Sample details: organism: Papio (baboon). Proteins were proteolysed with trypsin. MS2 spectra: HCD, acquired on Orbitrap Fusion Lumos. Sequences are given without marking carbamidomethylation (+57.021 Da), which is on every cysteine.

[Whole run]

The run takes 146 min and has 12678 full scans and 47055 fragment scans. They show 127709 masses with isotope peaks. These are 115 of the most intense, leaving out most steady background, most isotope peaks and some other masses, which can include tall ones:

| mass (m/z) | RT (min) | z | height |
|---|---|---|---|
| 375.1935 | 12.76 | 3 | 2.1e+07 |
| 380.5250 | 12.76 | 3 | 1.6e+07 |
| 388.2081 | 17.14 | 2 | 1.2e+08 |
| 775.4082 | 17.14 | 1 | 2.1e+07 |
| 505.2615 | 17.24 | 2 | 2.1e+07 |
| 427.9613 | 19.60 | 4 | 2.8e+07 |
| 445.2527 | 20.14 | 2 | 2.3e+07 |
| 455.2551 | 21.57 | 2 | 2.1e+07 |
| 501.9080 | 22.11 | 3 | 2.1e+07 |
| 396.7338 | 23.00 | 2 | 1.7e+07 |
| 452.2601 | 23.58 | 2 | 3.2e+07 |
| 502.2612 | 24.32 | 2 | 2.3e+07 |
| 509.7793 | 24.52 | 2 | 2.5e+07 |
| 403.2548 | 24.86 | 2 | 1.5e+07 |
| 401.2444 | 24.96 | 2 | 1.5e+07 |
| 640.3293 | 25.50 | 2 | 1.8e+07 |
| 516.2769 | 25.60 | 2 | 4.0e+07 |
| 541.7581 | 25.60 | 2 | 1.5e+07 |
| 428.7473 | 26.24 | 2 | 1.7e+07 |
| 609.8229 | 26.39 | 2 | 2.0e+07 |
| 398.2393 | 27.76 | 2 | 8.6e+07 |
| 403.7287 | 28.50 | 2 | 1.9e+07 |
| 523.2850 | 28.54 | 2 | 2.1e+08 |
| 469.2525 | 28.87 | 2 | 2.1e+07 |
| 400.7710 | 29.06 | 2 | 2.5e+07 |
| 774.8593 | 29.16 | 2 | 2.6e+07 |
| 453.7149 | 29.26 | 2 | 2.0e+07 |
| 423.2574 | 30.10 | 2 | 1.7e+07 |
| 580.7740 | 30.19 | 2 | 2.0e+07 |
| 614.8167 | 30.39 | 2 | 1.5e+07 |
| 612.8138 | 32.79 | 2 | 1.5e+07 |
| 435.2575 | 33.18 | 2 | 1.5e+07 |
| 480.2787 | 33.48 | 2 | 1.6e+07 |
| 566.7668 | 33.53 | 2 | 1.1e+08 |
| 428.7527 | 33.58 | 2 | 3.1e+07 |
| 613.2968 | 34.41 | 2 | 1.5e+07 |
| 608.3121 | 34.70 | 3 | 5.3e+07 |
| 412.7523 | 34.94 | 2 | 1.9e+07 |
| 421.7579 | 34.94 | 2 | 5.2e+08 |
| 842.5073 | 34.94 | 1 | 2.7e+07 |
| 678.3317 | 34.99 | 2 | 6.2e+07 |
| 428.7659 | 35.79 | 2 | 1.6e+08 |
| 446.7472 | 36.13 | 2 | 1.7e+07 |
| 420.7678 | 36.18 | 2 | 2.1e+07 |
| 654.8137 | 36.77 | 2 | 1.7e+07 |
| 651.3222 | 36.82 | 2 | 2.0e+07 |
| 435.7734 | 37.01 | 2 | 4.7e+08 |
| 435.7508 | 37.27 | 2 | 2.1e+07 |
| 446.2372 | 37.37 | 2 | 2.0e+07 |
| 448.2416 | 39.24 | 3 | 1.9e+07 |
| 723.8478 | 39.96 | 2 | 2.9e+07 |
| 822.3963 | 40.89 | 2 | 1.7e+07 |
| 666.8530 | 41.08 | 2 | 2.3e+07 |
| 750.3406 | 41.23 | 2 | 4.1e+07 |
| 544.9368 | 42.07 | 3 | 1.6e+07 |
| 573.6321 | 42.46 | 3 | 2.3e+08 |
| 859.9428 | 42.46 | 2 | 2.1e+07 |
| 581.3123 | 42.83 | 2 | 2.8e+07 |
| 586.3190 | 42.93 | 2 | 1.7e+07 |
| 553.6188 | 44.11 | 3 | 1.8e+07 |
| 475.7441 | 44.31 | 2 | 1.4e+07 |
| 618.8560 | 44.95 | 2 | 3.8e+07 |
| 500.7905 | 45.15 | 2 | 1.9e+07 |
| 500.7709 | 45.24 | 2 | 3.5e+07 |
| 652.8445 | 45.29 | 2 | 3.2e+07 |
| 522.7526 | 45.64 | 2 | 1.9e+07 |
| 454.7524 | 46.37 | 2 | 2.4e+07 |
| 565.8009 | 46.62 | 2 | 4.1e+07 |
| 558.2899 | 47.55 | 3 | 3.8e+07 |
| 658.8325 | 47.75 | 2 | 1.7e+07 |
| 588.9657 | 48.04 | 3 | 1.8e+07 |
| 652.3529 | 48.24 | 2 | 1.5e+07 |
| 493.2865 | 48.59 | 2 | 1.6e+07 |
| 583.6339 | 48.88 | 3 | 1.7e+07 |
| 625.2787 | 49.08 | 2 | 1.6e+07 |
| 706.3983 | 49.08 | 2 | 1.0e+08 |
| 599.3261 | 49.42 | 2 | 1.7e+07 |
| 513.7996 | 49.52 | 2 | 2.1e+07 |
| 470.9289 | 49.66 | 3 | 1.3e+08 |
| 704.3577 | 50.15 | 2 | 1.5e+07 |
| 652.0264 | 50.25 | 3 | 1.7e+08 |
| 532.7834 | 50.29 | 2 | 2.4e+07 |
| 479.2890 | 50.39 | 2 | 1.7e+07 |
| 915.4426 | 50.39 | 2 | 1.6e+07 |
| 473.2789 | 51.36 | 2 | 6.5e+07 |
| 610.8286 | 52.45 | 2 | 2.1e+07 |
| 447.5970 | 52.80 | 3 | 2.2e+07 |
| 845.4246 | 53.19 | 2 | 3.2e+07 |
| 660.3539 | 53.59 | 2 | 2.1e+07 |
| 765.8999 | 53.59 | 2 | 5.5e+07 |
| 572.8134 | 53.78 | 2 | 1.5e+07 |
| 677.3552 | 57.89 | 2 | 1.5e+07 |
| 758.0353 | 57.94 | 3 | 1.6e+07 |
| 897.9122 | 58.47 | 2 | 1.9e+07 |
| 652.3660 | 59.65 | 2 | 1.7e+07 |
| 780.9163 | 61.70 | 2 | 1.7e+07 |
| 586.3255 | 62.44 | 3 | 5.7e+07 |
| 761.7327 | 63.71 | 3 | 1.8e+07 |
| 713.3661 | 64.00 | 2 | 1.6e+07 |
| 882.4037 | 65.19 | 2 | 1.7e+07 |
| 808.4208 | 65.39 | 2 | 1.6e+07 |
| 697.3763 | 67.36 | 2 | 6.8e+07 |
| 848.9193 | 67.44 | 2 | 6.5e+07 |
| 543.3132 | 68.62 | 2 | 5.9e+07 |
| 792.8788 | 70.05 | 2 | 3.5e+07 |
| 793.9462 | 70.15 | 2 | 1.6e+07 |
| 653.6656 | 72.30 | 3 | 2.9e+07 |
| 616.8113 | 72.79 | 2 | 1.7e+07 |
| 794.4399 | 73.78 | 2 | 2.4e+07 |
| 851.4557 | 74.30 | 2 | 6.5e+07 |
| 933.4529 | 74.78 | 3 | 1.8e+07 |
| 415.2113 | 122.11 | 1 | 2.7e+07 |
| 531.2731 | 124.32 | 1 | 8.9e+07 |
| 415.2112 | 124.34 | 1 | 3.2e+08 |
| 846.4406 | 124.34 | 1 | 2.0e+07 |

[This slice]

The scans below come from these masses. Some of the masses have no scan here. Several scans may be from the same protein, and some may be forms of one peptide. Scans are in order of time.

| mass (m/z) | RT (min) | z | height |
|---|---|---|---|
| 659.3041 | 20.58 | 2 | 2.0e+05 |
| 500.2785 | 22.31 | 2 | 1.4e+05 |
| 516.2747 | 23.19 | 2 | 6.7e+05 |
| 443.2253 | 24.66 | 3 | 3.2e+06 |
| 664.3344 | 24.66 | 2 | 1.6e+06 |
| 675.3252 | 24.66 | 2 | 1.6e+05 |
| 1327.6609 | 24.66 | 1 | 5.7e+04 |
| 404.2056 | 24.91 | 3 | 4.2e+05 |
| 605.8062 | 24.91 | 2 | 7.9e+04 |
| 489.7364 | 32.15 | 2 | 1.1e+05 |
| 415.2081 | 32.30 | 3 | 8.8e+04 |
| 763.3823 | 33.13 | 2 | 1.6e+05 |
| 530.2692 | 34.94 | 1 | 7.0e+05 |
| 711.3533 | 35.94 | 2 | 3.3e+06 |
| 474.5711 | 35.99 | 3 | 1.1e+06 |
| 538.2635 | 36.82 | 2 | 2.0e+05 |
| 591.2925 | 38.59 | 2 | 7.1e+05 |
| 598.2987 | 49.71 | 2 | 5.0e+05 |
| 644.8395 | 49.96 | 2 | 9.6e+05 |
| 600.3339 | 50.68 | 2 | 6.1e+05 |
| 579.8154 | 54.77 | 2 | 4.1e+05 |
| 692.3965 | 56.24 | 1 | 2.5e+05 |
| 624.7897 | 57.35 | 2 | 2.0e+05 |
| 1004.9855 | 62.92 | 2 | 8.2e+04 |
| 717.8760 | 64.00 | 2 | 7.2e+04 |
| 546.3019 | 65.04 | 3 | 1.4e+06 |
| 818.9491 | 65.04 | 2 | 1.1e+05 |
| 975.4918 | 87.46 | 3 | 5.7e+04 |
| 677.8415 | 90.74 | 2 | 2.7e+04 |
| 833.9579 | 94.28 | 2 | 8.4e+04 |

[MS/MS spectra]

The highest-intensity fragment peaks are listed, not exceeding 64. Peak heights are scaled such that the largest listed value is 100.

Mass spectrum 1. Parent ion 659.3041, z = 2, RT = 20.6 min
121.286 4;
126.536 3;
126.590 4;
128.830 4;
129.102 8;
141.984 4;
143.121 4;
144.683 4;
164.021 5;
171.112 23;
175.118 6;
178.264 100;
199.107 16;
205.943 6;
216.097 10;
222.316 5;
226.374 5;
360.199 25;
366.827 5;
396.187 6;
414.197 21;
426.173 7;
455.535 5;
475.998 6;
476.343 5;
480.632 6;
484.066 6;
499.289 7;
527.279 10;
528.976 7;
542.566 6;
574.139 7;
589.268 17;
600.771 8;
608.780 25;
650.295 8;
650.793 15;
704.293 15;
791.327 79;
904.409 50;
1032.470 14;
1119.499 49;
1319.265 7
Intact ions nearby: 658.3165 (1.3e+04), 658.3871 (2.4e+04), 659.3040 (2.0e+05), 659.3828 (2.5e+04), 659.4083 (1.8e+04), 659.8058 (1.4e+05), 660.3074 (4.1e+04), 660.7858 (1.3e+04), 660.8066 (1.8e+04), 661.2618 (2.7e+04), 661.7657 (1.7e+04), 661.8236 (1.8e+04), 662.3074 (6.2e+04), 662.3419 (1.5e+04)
Putative IDs: {"TPSQLSDNN(deam)GRQ": "probable, 95%"}
Labelled peaks:
a2 171.11
b2 199.11
internal-SQ 216.10
y3 360.20
b4-18 396.19
b4 414.20
a5 499.29
b5 527.28
y5 589.27
y11^2 608.78
parent-18^2 650.30
parent-17^2 650.79
y6 704.29
y7 791.33
y8 904.41
y9 1032.47
y10 1119.50

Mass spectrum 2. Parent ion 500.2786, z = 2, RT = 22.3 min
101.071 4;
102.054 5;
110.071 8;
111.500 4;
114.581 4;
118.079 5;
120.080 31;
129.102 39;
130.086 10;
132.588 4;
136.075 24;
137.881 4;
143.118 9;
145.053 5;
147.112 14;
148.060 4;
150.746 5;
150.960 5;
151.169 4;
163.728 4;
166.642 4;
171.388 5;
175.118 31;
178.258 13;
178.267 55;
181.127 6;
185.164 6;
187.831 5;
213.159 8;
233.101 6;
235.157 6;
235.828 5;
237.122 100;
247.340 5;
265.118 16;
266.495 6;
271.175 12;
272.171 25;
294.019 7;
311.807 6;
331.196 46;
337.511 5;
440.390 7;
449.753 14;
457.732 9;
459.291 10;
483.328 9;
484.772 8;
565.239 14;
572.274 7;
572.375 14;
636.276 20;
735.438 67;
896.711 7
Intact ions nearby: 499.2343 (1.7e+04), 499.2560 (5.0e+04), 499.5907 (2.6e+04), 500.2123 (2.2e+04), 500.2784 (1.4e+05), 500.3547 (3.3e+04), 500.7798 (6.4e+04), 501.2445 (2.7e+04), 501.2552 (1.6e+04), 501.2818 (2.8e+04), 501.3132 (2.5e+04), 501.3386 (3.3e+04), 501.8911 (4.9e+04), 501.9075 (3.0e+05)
Putative IDs: {"TYYLKPSK": "secure, 99%"}
Labelled peaks:
y1-18 129.10
y1-17 130.09
imm. Y 136.08
y1 147.11
a2 237.12
b2 265.12
y3 331.20
y7^2 449.75
y4 459.29
y5 572.38
y6 735.44

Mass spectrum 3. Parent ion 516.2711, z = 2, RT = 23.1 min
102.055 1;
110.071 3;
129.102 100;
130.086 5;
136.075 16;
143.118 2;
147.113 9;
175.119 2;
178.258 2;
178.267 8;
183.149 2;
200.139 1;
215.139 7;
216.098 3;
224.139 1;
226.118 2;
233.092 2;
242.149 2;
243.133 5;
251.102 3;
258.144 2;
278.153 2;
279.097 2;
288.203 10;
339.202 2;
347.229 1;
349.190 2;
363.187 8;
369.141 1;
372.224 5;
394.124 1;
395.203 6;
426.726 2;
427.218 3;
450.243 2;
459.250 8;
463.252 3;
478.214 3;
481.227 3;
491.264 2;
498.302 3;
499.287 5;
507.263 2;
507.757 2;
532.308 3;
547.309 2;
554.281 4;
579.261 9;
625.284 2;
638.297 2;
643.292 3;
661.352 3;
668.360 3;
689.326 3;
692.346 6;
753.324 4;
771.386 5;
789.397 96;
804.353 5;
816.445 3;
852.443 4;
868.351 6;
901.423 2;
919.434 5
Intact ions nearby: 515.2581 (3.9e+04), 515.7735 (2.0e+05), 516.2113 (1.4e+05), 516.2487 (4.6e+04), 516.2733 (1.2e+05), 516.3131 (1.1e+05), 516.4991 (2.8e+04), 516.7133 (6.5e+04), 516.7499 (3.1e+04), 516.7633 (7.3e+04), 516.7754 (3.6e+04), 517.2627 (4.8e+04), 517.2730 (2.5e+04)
Putative IDs: {"ELQKQEEK": "probable, 85%", "other": "outside chance, 15%"}
Labelled peaks:
a1 102.06
y1-18 129.10
y1-17 130.09
y1 147.11
a2 215.14
b2 243.13
y2-18 258.14
y6^2 395.20
internal-LQKQ 498.30
b4 499.29
parent-18^2 507.26
parent-17^2 507.76
y5 661.35

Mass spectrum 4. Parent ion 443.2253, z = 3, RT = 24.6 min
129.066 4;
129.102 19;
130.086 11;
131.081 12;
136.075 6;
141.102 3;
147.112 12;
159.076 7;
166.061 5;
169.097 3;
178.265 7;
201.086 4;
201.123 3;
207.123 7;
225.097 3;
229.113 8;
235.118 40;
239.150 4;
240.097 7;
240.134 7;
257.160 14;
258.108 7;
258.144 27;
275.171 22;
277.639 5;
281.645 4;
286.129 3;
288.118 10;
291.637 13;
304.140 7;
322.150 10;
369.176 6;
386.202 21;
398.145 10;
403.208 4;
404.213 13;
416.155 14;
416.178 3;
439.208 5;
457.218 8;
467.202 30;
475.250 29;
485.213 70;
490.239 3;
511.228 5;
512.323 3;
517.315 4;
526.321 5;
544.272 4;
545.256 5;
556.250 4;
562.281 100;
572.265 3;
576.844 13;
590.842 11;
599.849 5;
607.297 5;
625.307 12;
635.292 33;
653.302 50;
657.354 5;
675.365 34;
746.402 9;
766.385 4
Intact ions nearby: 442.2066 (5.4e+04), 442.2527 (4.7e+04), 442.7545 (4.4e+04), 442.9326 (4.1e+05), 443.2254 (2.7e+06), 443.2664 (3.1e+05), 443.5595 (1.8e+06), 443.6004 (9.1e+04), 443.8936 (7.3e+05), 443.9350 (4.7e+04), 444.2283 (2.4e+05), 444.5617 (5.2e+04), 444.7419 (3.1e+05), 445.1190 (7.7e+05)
Putative IDs: {"PHSYPALSAEQK": "secure, 99%"}
Labelled peaks:
y1-18 129.10
y1-17 130.09
internal-SA-28 131.08
imm. Y 136.08
internal-PA-28 141.10
y1 147.11
internal-SA 159.08
internal-PA 169.10
internal-AE 201.09
internal-LS 201.12
a2 207.12
internal-HS 225.10
b2 235.12
internal-EQ-18 240.10
y2-18 257.16
internal-EQ 258.11
y2-17 258.14
y2 275.17
y5^2 281.65
internal-SAE 288.12
b5^2 291.64
b3-18 304.14
b3 322.15
y3-18 386.20
y3 404.21
internal-SAEQ 416.18
a4 457.22
b4-18 467.20
y4 475.25
b4 485.21
y5-18 544.27
y5-17 545.26
y5 562.28
y11-17^2 607.30
a6 625.31
b6-18 635.29
b6 653.30
y6-18 657.35
y6 675.37
y7 746.40
b7 766.39

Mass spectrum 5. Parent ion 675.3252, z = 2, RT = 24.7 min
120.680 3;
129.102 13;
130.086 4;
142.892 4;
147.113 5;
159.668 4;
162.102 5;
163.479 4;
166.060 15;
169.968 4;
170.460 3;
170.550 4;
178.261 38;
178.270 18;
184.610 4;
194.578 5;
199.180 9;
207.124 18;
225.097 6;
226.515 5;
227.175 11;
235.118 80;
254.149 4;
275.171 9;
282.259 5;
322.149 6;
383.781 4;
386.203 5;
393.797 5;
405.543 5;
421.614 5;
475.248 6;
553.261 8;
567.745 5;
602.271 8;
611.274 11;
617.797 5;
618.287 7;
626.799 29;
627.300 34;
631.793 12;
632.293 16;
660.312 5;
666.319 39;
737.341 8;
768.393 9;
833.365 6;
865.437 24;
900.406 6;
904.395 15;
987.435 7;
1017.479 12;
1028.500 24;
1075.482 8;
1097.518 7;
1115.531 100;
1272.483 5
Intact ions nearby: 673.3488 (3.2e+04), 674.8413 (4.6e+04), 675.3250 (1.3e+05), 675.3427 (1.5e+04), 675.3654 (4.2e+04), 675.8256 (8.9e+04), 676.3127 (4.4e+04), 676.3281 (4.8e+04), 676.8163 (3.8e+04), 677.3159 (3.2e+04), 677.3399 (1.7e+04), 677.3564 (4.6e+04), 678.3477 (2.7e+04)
Relative to scan 4, the neutral mass is about 21.98 Da heavier. Shared peaks include scan 4's b2, b3, y1 and y2.
Putative IDs: {"PHSYPALSAEQK with a sodium ion in place of a proton (+21.982 Da); the site is not settled": "probable, 90%"}
Labelled peaks:
y1-18 129.10
y1-17 130.09
y1 147.11
a2 207.12
internal-HS 225.10
b2 235.12
y2 275.17
b3 322.15
b11^2 602.27
y11-18^2 617.80
y11-17^2 618.29
y11^2 626.80
y11^2 13C 627.30
parent-18^2 666.32
y8 865.44
y9 1028.50
b10 1075.48
y10-18 1097.52
y10 1115.53

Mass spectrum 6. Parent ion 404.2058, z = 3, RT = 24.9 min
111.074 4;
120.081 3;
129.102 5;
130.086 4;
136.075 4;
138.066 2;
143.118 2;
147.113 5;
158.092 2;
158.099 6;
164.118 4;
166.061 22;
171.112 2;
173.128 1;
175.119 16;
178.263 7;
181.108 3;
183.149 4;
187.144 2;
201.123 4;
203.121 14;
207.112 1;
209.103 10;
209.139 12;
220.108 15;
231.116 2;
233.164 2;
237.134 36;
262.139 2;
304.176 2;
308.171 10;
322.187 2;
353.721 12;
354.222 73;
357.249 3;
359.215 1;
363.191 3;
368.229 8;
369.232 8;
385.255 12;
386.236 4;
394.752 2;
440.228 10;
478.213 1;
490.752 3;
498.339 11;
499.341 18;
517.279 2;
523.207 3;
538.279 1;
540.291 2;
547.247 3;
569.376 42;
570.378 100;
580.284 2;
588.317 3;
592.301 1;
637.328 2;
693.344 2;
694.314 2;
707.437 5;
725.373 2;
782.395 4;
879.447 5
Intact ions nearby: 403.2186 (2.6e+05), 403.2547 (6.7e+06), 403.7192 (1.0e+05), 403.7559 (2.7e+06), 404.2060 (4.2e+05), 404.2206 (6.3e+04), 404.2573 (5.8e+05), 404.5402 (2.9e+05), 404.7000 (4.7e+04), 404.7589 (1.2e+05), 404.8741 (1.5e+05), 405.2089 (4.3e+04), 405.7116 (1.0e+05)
Putative IDs: {"MVTPGHACPIK": "probable, 90%"}
Labelled peaks:
y1-18 129.10
y1-17 130.09
y1 147.11
a2 203.12
b2 231.12
y3 357.25
y6^2 363.19
y8^2 440.23
y9^2 490.75
y4 517.28
y10^2 540.29
y5 588.32
y6 725.37
y7 782.40
y8 879.45

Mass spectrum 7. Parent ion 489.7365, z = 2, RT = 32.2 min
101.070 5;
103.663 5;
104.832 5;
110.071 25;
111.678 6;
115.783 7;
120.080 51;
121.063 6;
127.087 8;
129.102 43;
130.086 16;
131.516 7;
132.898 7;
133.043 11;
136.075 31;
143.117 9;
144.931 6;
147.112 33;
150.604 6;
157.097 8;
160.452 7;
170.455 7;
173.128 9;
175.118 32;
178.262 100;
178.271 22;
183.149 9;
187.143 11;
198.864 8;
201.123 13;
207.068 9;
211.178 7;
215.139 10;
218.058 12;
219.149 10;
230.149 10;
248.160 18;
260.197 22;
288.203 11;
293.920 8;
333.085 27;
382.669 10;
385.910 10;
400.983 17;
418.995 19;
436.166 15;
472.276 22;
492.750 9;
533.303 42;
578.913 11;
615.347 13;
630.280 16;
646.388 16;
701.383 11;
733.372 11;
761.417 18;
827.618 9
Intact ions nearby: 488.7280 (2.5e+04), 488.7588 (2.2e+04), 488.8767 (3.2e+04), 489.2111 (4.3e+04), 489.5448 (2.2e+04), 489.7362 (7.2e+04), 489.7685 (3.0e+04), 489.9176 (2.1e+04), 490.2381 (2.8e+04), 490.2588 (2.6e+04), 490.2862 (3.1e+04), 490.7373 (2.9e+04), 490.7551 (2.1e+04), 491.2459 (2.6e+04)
Putative IDs: {"CGDISSALR": "secure, 99%"}
Labelled peaks:
a1 133.04
y1 175.12
b2 218.06
y2 288.20
b3 333.09
y5 533.30
y6 646.39
y7 761.42

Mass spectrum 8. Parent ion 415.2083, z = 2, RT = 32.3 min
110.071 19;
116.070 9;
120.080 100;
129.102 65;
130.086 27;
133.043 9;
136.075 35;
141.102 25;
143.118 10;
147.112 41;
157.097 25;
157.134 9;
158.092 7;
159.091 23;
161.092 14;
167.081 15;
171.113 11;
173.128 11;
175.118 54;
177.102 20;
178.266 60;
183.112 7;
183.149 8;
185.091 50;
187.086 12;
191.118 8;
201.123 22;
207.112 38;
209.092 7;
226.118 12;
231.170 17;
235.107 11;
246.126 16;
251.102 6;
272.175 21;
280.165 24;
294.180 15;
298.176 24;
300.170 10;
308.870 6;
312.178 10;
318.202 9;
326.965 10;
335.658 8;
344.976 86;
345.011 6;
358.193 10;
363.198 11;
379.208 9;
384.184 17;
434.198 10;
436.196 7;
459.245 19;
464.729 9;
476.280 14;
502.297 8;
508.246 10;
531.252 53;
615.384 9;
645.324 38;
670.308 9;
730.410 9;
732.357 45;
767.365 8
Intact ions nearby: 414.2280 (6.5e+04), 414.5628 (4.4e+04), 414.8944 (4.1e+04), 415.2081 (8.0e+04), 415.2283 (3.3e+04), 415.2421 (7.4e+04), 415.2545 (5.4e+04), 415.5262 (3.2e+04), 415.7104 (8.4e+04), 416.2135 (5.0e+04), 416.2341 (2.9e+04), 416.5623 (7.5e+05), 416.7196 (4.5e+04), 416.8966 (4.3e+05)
Putative IDs: no peptide assigned

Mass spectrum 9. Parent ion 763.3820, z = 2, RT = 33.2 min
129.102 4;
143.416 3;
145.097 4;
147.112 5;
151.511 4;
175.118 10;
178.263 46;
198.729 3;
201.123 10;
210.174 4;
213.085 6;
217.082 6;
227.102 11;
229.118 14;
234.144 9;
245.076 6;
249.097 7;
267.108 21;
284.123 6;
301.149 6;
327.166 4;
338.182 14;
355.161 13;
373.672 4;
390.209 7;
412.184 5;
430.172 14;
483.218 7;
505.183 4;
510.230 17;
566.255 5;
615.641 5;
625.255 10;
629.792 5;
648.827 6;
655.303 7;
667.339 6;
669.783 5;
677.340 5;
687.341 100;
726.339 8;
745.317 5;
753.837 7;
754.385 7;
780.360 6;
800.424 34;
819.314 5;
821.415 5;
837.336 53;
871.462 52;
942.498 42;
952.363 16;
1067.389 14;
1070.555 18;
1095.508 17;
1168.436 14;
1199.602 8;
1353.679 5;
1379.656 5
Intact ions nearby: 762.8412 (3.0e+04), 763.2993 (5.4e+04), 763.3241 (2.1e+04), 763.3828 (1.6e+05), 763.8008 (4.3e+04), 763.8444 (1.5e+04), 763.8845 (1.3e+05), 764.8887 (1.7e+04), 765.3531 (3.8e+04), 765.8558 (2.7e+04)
Putative IDs: {"TAGPEQAALPAEQSR": "secure, 99%"}
Labelled peaks:
a2 145.10
y1 175.12
internal-PE 227.10
internal-GPE 284.12
b4 327.17
internal-PEQ 355.16
y3 390.21
internal-GPEQ 412.18
b6-18 566.26
y12^2 648.83
b7 655.30
y13^2 677.34
y6 687.34
b8 726.34
y7 800.42
b9-18 821.42
y8 871.46
y9 942.50
y10 1070.56
y11 1199.60
y13 1353.68

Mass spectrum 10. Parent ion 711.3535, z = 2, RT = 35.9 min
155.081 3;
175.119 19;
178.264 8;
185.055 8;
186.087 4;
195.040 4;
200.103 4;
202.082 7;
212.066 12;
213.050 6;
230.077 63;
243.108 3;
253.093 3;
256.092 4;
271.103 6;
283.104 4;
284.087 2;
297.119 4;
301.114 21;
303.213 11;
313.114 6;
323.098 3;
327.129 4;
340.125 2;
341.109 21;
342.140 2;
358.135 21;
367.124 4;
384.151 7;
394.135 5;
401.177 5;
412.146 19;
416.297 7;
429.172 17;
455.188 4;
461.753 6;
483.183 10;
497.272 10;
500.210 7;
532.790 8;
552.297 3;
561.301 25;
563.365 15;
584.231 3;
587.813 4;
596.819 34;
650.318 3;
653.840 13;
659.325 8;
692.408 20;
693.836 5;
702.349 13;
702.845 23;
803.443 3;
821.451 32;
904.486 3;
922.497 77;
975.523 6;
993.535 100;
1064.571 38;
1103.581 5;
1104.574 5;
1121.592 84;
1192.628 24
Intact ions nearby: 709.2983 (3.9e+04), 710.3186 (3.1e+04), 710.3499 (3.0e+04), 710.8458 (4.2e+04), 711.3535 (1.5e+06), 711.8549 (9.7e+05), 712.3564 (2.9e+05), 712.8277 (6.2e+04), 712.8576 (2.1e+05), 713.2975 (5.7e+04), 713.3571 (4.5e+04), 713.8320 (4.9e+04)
Putative IDs: {"DNAGAATEEFIKR": "secure, 99%"}
Labelled peaks:
y1 175.12
internal-NA 186.09
internal-AGA 200.10
a2 202.08
b2-18 212.07
b2-17 213.05
b2 230.08
internal-NAG 243.11
b3-18 283.10
b3-17 284.09
b3 301.11
y2 303.21
b4-18 340.13
b4-17 341.11
b4 358.14
a5 401.18
b5-17 412.15
y3 416.30
b5 429.17
y7^2 461.75
b6-17 483.18
y8^2 497.27
b6 500.21
y9^2 532.79
y10-18^2 552.30
y10^2 561.30
y4 563.37
b7-17 584.23
y11-18^2 587.81
y11^2 596.82
y12^2 653.84
y5 692.41
parent-18^2 702.35
parent-17^2 702.85
y6-18 803.44
y6 821.45
y7-18 904.49
y7 922.50
y8-18 975.52
y8 993.54
y9 1064.57
y10-18 1103.58
y10-17 1104.57
y10 1121.59
y11 1192.63

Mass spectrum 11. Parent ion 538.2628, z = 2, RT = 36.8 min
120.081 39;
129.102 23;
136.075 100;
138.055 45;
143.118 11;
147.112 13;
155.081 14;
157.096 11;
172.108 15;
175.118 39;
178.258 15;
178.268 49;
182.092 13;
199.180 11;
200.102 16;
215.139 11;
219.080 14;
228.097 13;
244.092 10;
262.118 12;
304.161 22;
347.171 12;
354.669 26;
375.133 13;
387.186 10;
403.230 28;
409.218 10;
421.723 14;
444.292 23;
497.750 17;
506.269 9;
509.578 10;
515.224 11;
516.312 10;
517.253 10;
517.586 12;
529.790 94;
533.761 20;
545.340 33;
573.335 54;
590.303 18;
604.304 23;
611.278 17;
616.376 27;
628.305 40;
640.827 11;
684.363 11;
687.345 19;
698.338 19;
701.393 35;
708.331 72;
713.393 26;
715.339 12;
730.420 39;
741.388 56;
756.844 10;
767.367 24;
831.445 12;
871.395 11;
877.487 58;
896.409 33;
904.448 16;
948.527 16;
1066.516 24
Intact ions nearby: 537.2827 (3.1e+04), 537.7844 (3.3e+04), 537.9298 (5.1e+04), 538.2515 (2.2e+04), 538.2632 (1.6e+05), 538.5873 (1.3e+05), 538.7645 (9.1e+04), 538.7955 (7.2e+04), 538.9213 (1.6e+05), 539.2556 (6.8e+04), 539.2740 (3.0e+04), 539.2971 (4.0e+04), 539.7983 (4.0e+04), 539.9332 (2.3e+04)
Putative IDs: {"(ac)-ANM(ox)QGLVER": "secure, 99%"}
Labelled peaks:
y1 175.12
a2 200.10
b2 228.10
y2 304.16
b3 375.13
y3 403.23
y4 516.31
y5 573.34
y6-17 684.36
y6 701.39
Further peaks fit a co-eluting peptide: QAFNATAVVR, 2+, precursor 538.80. Ions: b3 347.17, y4 444.29, y5 545.34, y6 616.38, y7 730.42, y8 877.49, y9 948.53

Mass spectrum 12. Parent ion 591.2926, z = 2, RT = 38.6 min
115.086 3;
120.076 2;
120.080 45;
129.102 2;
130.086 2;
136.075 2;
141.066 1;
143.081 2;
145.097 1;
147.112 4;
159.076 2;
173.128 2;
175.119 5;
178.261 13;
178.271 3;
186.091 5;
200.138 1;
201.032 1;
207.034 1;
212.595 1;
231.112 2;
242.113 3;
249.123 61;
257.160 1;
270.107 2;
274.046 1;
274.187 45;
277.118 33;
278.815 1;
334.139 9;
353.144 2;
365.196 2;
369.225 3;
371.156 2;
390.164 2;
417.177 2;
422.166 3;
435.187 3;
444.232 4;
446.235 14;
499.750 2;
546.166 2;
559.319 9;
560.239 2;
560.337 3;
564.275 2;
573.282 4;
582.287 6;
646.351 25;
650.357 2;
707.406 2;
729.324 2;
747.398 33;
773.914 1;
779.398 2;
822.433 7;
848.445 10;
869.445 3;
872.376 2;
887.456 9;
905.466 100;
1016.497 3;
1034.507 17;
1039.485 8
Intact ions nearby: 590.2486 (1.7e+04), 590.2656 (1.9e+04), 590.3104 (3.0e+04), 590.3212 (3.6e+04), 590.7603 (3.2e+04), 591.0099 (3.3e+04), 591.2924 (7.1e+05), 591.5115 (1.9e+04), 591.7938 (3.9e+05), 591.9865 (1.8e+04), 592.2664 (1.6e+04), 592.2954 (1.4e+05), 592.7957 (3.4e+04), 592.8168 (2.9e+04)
Putative IDs: {"FEGTTSLGDVR": "secure, 99%"}
Labelled peaks:
imm. F 120.08
internal-GT-18 141.07
internal-GT 159.08
y1 175.12
a2 249.12
y2-17 257.16
y2 274.19
b2 277.12
b3 334.14
y7-18^2 365.20
b4-18 417.18
b4 435.19
y9-18^2 444.23
y4 446.24
y5 559.32
parent-18^2 582.29
y6 646.35
y7 747.40
y8 848.45
y9-18 887.46
y9 905.47
y10-18 1016.50
y10 1034.51
Further peaks fit a co-eluting peptide: AAGCDFTNVVK, 2+, precursor 591.28. Ions: b2 143.08, y1 147.11, y5 560.34, y6 707.41, y7 822.43, y9 1039.49

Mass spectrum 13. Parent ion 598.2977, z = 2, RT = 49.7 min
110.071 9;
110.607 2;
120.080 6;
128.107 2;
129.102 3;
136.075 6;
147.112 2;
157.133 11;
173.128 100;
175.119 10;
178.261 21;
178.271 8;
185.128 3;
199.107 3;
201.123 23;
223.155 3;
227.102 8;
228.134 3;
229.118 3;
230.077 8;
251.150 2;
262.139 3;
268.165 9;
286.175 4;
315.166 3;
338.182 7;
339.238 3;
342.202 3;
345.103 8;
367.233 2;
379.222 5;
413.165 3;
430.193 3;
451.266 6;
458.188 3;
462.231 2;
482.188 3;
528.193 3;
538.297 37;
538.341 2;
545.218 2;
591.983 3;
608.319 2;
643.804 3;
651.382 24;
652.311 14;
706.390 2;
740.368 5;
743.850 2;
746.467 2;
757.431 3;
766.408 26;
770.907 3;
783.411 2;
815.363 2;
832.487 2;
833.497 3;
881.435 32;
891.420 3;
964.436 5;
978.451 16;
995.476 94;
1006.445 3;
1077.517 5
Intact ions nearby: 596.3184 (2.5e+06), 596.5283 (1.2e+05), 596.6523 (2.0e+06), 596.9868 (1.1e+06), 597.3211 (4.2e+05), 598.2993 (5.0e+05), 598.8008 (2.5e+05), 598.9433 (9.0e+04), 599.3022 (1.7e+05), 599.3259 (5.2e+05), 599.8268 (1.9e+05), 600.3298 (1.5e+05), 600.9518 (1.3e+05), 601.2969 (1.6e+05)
Putative IDs: {"SLNDDISLYR": "secure, 99%"}
Labelled peaks:
imm. Y 136.08
a2 173.13
y1 175.12
b2 201.12
internal-LN 228.13
internal-DI 229.12
internal-ND 230.08
b3 315.17
y2 338.18
internal-NDD 345.10
b4-17 413.17
b4 430.19
y3 451.27
internal-LNDD 458.19
b5-17 528.19
y4 538.30
b5 545.22
y5 651.38
y6 766.41
y7 881.44
y8-17 978.45
y8 995.48

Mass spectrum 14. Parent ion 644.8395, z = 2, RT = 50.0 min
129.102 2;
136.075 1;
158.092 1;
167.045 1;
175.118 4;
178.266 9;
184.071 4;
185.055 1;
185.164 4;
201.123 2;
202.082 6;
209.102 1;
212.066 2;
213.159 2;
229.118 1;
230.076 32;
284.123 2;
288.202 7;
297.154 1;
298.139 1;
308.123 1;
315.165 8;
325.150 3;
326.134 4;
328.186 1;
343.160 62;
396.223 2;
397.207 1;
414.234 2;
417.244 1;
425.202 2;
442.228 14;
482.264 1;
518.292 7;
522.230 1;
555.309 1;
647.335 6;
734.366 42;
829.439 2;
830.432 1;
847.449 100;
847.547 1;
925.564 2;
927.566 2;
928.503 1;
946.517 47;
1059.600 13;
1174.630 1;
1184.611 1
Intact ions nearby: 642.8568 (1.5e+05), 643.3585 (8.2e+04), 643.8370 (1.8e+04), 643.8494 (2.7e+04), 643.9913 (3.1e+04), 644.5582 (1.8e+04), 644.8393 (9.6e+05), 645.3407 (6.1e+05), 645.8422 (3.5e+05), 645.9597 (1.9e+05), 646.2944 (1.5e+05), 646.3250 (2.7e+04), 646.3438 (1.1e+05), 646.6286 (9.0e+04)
Putative IDs: {"NDLVISETELR": "secure, 99%"}
Labelled peaks:
y1-17 158.09
y1 175.12
internal-LV-28 185.16
internal-IS 201.12
a2 202.08
b2-18 212.07
internal-LV 213.16
internal-DL 229.12
b2 230.08
y2 288.20
a3 315.17
b3-18 325.15
b3-17 326.13
internal-DLV 328.19
b3 343.16
a4 414.23
y3 417.24
b4-17 425.20
b4 442.23
y4 518.29
b5 555.31
y5 647.34
y6 734.37
y7-18 829.44
y7 847.45
y8-18 928.50
y8 946.52
y9 1059.60
y10 1174.63

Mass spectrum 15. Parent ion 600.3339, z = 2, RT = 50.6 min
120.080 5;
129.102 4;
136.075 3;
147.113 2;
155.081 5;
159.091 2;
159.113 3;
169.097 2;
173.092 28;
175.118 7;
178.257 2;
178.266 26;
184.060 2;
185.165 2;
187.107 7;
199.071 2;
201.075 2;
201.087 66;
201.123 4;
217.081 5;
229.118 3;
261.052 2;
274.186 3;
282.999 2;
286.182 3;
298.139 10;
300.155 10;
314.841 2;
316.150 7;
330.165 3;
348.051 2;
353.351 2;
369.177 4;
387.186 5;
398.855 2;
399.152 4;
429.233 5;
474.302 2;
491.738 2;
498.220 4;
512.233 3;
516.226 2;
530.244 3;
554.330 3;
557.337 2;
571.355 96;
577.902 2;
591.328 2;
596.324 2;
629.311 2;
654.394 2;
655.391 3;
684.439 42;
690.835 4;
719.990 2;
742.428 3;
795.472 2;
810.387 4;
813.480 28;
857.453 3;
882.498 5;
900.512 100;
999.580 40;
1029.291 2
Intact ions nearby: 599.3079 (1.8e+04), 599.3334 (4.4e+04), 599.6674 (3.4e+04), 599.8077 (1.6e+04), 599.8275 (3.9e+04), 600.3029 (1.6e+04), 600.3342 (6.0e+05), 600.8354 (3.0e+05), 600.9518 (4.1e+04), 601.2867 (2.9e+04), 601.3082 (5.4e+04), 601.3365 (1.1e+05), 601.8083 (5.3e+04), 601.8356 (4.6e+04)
Putative IDs: {"AEVSELPSIVR": "secure, 99%"}
Labelled peaks:
internal-VS-28 159.11
internal-VS-18 169.10
a2 173.09
y1 175.12
internal-VS 187.11
internal-SE-18 199.07
b2 201.09
internal-SI 201.12
internal-SE 217.08
internal-EV 229.12
y2 274.19
y5^2 286.18
internal-EVS-18 298.14
b3 300.16
internal-EVS 316.15
internal-SEL 330.17
b4-18 369.18
b4 387.19
internal-VSEL 429.23
y4 474.30
b5-18 498.22
b5 516.23
y5-17 554.33
y5 571.36
parent-18^2 591.33
b6 629.31
y6 684.44
y7-18 795.47
y7 813.48
y8-18 882.50
y8 900.51
y9 999.58

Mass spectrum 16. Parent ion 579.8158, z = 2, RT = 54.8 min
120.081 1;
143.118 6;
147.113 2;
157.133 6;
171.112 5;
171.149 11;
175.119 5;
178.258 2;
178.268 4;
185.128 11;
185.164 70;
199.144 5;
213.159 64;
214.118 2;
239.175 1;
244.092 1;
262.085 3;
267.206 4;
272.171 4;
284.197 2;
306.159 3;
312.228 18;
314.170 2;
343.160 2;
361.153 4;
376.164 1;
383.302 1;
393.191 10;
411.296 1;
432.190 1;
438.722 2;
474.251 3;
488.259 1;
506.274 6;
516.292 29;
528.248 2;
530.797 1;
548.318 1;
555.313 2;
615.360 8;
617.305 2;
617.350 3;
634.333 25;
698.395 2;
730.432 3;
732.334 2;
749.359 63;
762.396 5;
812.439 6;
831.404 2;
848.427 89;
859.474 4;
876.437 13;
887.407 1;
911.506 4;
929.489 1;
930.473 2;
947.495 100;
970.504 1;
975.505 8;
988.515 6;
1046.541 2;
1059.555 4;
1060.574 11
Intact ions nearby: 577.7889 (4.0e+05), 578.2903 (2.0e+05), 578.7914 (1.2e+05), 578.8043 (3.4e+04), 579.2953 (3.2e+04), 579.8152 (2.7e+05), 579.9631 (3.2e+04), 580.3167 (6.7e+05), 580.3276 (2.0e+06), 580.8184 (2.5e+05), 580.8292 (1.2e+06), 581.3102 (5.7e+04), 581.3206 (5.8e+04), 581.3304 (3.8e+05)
Putative IDs: {"VAEEIEDIIK": "probable, 90%"}
Labelled peaks:
a2 143.12
y1 147.11
b2 171.11
y5 617.35
y6 730.43
y7 859.47
y8-18 970.50
y8 988.52
y9 1059.56
Further peaks fit a co-eluting peptide: VLVVDQLSMR, 2+, precursor 580.33. Ions: y1 175.12, b2 213.16, y2 306.16, b3 312.23, y3 393.19, b4 411.30, y4 506.27, y5 634.33, y6 749.36, y7 848.43, y8 947.50, y9 1060.57

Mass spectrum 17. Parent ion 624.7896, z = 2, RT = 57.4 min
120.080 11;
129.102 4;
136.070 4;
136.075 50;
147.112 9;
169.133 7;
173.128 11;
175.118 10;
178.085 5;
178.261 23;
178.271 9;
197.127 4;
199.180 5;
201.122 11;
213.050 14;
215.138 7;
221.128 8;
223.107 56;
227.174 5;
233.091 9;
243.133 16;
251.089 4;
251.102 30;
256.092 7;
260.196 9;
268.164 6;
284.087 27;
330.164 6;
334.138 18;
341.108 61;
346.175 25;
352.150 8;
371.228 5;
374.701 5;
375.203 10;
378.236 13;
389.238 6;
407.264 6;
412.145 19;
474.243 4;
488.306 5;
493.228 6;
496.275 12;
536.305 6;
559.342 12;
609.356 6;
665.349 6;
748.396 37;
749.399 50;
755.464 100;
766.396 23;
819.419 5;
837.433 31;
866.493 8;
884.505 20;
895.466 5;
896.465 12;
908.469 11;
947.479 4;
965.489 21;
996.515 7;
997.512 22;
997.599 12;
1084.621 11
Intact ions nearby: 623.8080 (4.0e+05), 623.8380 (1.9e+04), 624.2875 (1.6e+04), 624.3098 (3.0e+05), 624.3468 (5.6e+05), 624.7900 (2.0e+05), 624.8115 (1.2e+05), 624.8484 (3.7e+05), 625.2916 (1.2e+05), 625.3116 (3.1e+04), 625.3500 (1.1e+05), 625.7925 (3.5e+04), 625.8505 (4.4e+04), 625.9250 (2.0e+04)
Putative IDs: {"DN(-nh3)AGAATEEFIK": "favoured, 75%", "other": "outside chance, 25%"}
Labelled peaks:
imm. F 120.08
y1-18 129.10
y1 147.11
b2 213.05
a3 256.09
y2 260.20
b3 284.09
b4 341.11
y3 407.26
b5 412.15
y9-18^2 474.24
y4 536.31
y5 665.35
y6 766.40
y7-18 819.42
y7 837.43
y8 908.47
y9-18 947.48
y9 965.49

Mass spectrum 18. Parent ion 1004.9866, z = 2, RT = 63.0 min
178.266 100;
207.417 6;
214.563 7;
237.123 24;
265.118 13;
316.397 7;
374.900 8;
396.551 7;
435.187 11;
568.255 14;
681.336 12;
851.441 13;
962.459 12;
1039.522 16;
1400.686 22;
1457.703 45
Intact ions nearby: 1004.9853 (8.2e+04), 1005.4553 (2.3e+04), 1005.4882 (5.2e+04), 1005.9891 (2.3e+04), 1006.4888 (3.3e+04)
Putative IDs: {"TYTSVGPTYSTAVLNCFK": "probable, 90%"}
Labelled peaks:
a2 237.12
b2 265.12
b4-18 435.19
y4 568.26
y5 681.34
y7 851.44
y9 1039.52
y12 1400.69
y13 1457.70

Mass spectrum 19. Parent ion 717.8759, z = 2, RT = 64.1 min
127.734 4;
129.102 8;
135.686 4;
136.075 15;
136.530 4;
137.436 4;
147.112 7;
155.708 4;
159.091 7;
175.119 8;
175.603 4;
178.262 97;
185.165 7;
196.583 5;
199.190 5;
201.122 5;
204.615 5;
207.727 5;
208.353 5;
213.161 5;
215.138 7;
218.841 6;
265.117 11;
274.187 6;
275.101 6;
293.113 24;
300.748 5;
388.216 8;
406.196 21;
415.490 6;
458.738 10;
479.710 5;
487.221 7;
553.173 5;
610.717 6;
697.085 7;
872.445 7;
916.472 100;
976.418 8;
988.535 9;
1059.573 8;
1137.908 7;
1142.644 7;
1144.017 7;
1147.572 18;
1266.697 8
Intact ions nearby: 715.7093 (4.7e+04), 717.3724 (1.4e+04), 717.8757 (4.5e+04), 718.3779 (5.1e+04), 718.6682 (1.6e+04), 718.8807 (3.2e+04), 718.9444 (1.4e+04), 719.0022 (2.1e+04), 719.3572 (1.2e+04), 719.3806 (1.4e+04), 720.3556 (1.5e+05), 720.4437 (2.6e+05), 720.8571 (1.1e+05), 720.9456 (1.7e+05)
Putative IDs: {"EYLIPELSSEVR": "probable, 90%"}
Labelled peaks:
imm. Y 136.08
y1 175.12
a2 265.12
y2 274.19
b2-18 275.10
b2 293.11
b3 406.20
y8^2 458.74
y8 916.47
y10 1142.64

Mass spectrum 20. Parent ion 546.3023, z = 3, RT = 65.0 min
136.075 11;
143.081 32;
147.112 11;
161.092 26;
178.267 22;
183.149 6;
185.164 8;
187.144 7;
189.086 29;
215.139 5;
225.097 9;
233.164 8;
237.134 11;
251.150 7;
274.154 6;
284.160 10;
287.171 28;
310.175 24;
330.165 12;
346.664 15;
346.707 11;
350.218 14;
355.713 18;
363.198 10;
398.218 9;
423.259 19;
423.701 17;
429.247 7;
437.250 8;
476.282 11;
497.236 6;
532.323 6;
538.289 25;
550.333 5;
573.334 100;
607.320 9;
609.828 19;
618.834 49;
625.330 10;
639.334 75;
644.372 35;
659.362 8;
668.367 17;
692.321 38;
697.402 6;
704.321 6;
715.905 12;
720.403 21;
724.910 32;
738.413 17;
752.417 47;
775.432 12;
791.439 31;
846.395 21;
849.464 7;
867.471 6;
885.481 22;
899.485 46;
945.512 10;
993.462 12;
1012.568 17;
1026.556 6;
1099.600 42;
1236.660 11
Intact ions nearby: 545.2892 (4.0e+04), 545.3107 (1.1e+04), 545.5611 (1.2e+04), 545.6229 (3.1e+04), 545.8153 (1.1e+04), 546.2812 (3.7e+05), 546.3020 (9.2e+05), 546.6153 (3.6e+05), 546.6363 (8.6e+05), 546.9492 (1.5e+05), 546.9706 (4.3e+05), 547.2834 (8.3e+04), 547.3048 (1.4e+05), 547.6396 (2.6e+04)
Putative IDs: {"STLVHSLFLTDLYK": "secure, 99%"}
Labelled peaks:
imm. Y 136.08
y1 147.11
a2 161.09
internal-TL-28 187.14
b2 189.09
internal-TL 215.14
internal-HS 225.10
internal-VH 237.13
b3-18 284.16
y2 310.18
internal-LTD 330.17
internal-LVH 350.22
y3 423.26
internal-LVHS 437.25
b6-18 607.32
y10-18^2 609.83
y10^2 618.83
b6 625.33
y5 639.33
y11-18^2 659.36
y11^2 668.37
y12-18^2 715.91
b7-18 720.40
y12^2 724.91
b7 738.41
y6 752.42
y13^2 775.43
b8-18 867.47
b8 885.48
y7 899.49
y8 1012.57
y10 1236.66

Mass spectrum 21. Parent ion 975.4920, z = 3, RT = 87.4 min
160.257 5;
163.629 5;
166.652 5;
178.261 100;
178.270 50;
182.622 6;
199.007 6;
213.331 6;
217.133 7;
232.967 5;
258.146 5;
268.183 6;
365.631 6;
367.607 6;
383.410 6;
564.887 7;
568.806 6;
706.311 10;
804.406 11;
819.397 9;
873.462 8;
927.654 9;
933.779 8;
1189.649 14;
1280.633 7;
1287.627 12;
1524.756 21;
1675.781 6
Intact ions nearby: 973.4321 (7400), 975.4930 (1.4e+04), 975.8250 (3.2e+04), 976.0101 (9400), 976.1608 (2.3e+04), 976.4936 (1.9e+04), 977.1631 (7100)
Putative IDs: {"DGIEPGHIPGTVNIPFTDFLTQEGLEK": "probable, 90%"}
Labelled peaks:
a3 258.15
b7 706.31
y7 804.41
b8 819.40
y11 1280.63
b13 1287.63
y13 1524.76

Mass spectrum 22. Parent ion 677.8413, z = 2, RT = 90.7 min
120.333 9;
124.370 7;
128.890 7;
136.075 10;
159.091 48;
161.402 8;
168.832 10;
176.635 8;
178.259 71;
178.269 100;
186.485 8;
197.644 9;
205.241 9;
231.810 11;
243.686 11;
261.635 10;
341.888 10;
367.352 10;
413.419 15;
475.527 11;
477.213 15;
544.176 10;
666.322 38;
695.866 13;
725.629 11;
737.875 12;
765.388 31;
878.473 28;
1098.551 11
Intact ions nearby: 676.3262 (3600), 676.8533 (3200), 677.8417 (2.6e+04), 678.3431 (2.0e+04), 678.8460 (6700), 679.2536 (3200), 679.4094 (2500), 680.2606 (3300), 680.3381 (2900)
Putative IDs: {"KTSCLQYLDAR": "uncertain, 60%", "other": "uncertain, 40%"}
Labelled peaks:
imm. Y 136.08
b4 477.21
y6 765.39
y7 878.47

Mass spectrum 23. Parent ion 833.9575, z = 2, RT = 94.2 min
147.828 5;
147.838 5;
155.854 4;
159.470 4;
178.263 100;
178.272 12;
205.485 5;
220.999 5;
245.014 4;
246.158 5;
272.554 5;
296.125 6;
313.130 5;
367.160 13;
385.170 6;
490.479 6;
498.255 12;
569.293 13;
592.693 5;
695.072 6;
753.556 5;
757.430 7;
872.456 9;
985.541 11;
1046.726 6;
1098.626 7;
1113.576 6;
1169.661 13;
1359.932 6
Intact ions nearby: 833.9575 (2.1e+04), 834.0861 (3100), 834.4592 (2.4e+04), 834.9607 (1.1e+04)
Putative IDs: {"(fo)-TPSALAILDNANVLAR": "uncertain, 40%", "other": "uncertain, 60%"}
Labelled peaks:
y2 246.16
b3-18 296.13
b4-18 367.16
b4 385.17
b5 498.26
b6 569.29
y7 757.43
y8 872.46
y9 985.54
y10 1098.63
y11 1169.66

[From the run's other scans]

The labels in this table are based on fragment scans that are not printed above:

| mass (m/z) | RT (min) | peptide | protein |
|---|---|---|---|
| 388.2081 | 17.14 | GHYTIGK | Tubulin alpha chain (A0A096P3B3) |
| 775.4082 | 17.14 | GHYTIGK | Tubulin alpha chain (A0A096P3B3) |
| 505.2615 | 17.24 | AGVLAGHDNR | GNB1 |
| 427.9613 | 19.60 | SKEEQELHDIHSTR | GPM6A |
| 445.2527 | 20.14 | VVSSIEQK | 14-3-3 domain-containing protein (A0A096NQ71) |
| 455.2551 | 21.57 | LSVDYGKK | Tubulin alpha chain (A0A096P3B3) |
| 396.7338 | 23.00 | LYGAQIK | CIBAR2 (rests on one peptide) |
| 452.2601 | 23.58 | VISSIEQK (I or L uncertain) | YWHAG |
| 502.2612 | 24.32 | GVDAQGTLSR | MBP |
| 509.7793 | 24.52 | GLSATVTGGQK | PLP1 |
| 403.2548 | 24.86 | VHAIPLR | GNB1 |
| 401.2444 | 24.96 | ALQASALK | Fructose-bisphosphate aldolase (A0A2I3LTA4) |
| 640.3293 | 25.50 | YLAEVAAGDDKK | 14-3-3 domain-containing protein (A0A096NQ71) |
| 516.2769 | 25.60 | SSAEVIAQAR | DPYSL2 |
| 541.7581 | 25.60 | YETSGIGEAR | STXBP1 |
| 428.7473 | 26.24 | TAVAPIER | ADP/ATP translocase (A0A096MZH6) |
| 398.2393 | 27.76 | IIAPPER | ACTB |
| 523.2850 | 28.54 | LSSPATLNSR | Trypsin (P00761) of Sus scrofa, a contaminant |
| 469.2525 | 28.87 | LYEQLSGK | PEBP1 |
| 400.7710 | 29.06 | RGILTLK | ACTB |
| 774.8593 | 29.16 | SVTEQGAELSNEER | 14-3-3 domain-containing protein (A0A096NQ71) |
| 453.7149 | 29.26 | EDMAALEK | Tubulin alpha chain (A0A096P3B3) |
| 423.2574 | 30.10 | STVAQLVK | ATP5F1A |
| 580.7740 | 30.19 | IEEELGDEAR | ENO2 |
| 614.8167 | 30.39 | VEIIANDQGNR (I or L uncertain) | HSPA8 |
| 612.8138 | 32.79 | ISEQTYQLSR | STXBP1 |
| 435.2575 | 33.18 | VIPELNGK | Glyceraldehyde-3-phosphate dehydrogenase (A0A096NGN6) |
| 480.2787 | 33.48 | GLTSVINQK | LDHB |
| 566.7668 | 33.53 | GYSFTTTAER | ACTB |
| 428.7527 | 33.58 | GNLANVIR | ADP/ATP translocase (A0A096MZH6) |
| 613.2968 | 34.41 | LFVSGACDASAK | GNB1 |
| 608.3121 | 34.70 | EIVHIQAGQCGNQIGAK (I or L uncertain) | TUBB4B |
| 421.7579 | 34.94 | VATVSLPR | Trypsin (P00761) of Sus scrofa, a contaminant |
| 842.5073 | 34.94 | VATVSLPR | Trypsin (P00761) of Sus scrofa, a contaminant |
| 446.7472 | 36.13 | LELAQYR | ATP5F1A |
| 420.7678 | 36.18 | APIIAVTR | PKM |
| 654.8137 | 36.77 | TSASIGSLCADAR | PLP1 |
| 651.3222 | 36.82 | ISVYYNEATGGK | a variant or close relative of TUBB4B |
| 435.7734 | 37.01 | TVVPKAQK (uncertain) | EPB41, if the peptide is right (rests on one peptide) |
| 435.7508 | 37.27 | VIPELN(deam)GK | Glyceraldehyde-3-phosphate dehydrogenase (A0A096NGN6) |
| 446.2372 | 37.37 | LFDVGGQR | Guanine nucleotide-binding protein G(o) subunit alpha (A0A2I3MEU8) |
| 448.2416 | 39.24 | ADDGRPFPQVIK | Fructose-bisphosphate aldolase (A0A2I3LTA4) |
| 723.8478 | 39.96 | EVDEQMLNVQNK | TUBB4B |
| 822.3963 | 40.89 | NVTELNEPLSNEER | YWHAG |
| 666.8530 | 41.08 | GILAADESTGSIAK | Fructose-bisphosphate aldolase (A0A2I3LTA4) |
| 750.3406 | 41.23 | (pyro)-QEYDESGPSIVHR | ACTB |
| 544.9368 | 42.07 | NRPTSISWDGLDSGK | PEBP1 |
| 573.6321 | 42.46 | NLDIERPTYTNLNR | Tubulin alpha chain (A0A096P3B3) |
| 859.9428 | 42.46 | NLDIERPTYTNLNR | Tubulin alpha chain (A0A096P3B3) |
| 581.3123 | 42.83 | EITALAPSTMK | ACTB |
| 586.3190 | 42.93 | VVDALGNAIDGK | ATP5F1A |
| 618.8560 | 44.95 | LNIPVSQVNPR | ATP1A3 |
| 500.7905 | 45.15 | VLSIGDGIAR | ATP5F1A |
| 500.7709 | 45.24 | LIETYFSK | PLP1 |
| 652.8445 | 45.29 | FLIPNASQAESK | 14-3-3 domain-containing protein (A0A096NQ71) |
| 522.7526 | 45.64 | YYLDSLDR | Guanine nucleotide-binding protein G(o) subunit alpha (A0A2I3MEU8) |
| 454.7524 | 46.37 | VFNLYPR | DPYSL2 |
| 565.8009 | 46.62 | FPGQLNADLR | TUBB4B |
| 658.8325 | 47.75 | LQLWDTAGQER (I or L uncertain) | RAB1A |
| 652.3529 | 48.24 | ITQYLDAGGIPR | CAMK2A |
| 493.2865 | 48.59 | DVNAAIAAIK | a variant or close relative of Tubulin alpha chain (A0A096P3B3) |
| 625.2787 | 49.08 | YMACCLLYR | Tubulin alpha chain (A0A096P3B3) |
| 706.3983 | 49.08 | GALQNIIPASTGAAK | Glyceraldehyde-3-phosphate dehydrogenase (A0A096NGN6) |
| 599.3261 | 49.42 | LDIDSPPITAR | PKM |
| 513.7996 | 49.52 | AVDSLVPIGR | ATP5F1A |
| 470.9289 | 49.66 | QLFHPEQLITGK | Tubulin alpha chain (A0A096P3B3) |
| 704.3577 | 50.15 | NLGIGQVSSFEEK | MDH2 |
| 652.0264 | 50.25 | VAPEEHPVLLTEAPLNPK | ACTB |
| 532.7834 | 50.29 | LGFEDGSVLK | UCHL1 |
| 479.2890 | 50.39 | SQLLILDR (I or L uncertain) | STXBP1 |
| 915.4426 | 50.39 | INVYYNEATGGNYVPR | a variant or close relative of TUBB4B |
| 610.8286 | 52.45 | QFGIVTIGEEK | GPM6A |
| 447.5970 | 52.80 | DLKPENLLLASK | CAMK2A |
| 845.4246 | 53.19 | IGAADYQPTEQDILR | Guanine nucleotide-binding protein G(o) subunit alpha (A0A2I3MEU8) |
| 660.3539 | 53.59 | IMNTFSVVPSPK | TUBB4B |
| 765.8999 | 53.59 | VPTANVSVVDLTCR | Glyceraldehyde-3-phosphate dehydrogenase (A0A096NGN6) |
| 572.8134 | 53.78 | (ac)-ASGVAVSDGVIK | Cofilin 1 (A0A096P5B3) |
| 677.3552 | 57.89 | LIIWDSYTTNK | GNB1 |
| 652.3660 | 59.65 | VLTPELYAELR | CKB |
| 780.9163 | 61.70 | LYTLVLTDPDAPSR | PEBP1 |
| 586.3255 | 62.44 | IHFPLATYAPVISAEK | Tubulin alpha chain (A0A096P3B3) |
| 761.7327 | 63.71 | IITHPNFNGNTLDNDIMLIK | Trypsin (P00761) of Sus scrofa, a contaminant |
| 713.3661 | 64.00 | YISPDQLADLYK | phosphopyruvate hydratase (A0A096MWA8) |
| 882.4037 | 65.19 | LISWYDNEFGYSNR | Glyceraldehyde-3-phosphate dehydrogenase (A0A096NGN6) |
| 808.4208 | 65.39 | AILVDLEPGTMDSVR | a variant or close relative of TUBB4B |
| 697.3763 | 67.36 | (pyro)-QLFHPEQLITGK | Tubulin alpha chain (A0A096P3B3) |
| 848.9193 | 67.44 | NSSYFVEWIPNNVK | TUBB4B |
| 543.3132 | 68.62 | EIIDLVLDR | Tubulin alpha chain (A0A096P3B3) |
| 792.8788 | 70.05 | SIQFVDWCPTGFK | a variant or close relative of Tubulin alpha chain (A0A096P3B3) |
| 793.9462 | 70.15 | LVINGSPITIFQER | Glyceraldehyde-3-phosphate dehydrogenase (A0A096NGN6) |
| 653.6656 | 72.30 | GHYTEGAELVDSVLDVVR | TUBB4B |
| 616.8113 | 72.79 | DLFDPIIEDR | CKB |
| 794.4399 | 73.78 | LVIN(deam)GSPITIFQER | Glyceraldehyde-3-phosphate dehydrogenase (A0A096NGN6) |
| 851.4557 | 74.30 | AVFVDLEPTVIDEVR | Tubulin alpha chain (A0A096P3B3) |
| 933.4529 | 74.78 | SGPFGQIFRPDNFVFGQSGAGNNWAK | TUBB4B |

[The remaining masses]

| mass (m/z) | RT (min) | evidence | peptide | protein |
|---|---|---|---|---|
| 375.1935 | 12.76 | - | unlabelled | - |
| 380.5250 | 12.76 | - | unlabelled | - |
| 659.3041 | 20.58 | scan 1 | TPSQLSDNN(deam)GRQ | VPS26B |
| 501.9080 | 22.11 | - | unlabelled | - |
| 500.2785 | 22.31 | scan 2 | TYYLKPSK | NIPSNAP3A |
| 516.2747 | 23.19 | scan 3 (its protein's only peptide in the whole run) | ELQKQEEK | Golgin subfamily A conserved domain-containing protein (A0A096N6X6) (rests on one peptide) |
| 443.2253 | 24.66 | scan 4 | PHSYPALSAEQK | ALDOC |
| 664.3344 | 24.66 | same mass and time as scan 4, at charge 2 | PHSYPALSAEQK | ALDOC |
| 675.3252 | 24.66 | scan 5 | PHSYPALSAEQK with a sodium ion in place of a proton (+21.982 Da); the site is not settled | ALDOC |
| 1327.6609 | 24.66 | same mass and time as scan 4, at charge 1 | PHSYPALSAEQK | ALDOC |
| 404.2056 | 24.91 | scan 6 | MVTPGHACPIK | ALDOC |
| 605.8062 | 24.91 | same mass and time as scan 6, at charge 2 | MVTPGHACPIK | ALDOC |
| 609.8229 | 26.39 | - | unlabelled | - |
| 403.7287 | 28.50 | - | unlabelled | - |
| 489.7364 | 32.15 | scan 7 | CGDISSALR | RNH1 |
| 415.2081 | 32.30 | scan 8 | unlabelled | - |
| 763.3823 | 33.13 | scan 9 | TAGPEQAALPAEQSR | TMX4 |
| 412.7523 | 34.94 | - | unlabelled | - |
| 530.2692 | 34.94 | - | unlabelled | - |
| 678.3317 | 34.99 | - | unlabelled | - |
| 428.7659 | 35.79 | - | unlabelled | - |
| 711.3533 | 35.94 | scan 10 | DNAGAATEEFIKR | ALDOC |
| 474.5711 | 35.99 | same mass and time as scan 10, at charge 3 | DNAGAATEEFIKR | ALDOC |
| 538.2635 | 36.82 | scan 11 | (ac)-ANM(ox)QGLVER | CAP2 |
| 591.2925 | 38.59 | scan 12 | FEGTTSLGDVR | VPS26B |
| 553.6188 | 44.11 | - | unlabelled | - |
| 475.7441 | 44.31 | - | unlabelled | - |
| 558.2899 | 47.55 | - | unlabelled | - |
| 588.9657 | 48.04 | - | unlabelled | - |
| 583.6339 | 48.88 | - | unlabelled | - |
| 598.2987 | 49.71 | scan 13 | SLNDDISLYR | ATP6V0C |
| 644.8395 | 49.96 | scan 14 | NDLVISETELR | CAP2 |
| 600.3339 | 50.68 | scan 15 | AEVSELPSIVR | GARS1 |
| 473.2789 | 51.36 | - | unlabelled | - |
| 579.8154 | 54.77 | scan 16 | VAEEIEDIIK | GGCT |
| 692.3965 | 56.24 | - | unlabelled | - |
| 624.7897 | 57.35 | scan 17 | DN(-nh3)AGAATEEFIK (uncertain) | ALDOC, if the peptide is right |
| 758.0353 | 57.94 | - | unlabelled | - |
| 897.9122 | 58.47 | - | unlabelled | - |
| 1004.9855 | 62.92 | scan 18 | TYTSVGPTYSTAVLNCFK | PDE1B |
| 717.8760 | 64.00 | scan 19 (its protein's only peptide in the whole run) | EYLIPELSSEVR | QRSL1 (rests on one peptide) |
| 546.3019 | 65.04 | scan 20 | STLVHSLFLTDLYK | Septin (A0A2I3ND30) |
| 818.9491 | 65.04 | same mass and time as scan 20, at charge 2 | STLVHSLFLTDLYK | Septin (A0A2I3ND30) |
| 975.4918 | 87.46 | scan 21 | DGIEPGHIPGTVNIPFTDFLTQEGLEK | MPST |
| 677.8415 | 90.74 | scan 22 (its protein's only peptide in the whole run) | KTSCLQYLDAR (uncertain) | PPP1R37, if the peptide is right (rests on one peptide) |
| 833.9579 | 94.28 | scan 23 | (fo)-TPSALAILDNANVLAR (only a guess) | ALDOC, if the peptide is right |
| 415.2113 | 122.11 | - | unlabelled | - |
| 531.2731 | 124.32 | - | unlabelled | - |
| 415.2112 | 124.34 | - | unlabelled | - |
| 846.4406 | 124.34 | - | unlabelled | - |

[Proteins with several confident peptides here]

- Scans 1 and 12: 2 peptides of VPS26 retromer complex component B (VPS26B, A0A096N4Y0, Papio anubis). These scans cover residues 314-336 of its 336 residues.
- Scans 4, 5, 6 and 10: 3 peptides of Fructose-bisphosphate aldolase (ALDOC, A0A096P398, Papio anubis). These scans cover residues 2-13, 233-243 and 319-331 of its 364 residues. Scans 17 and 23 may belong here too.
- Scans 11 and 14: 2 peptides of Adenylyl cyclase-associated protein (CAP2, A0A096NL41, Papio anubis). These scans cover residues 2-10 and 341-351 of its 477 residues.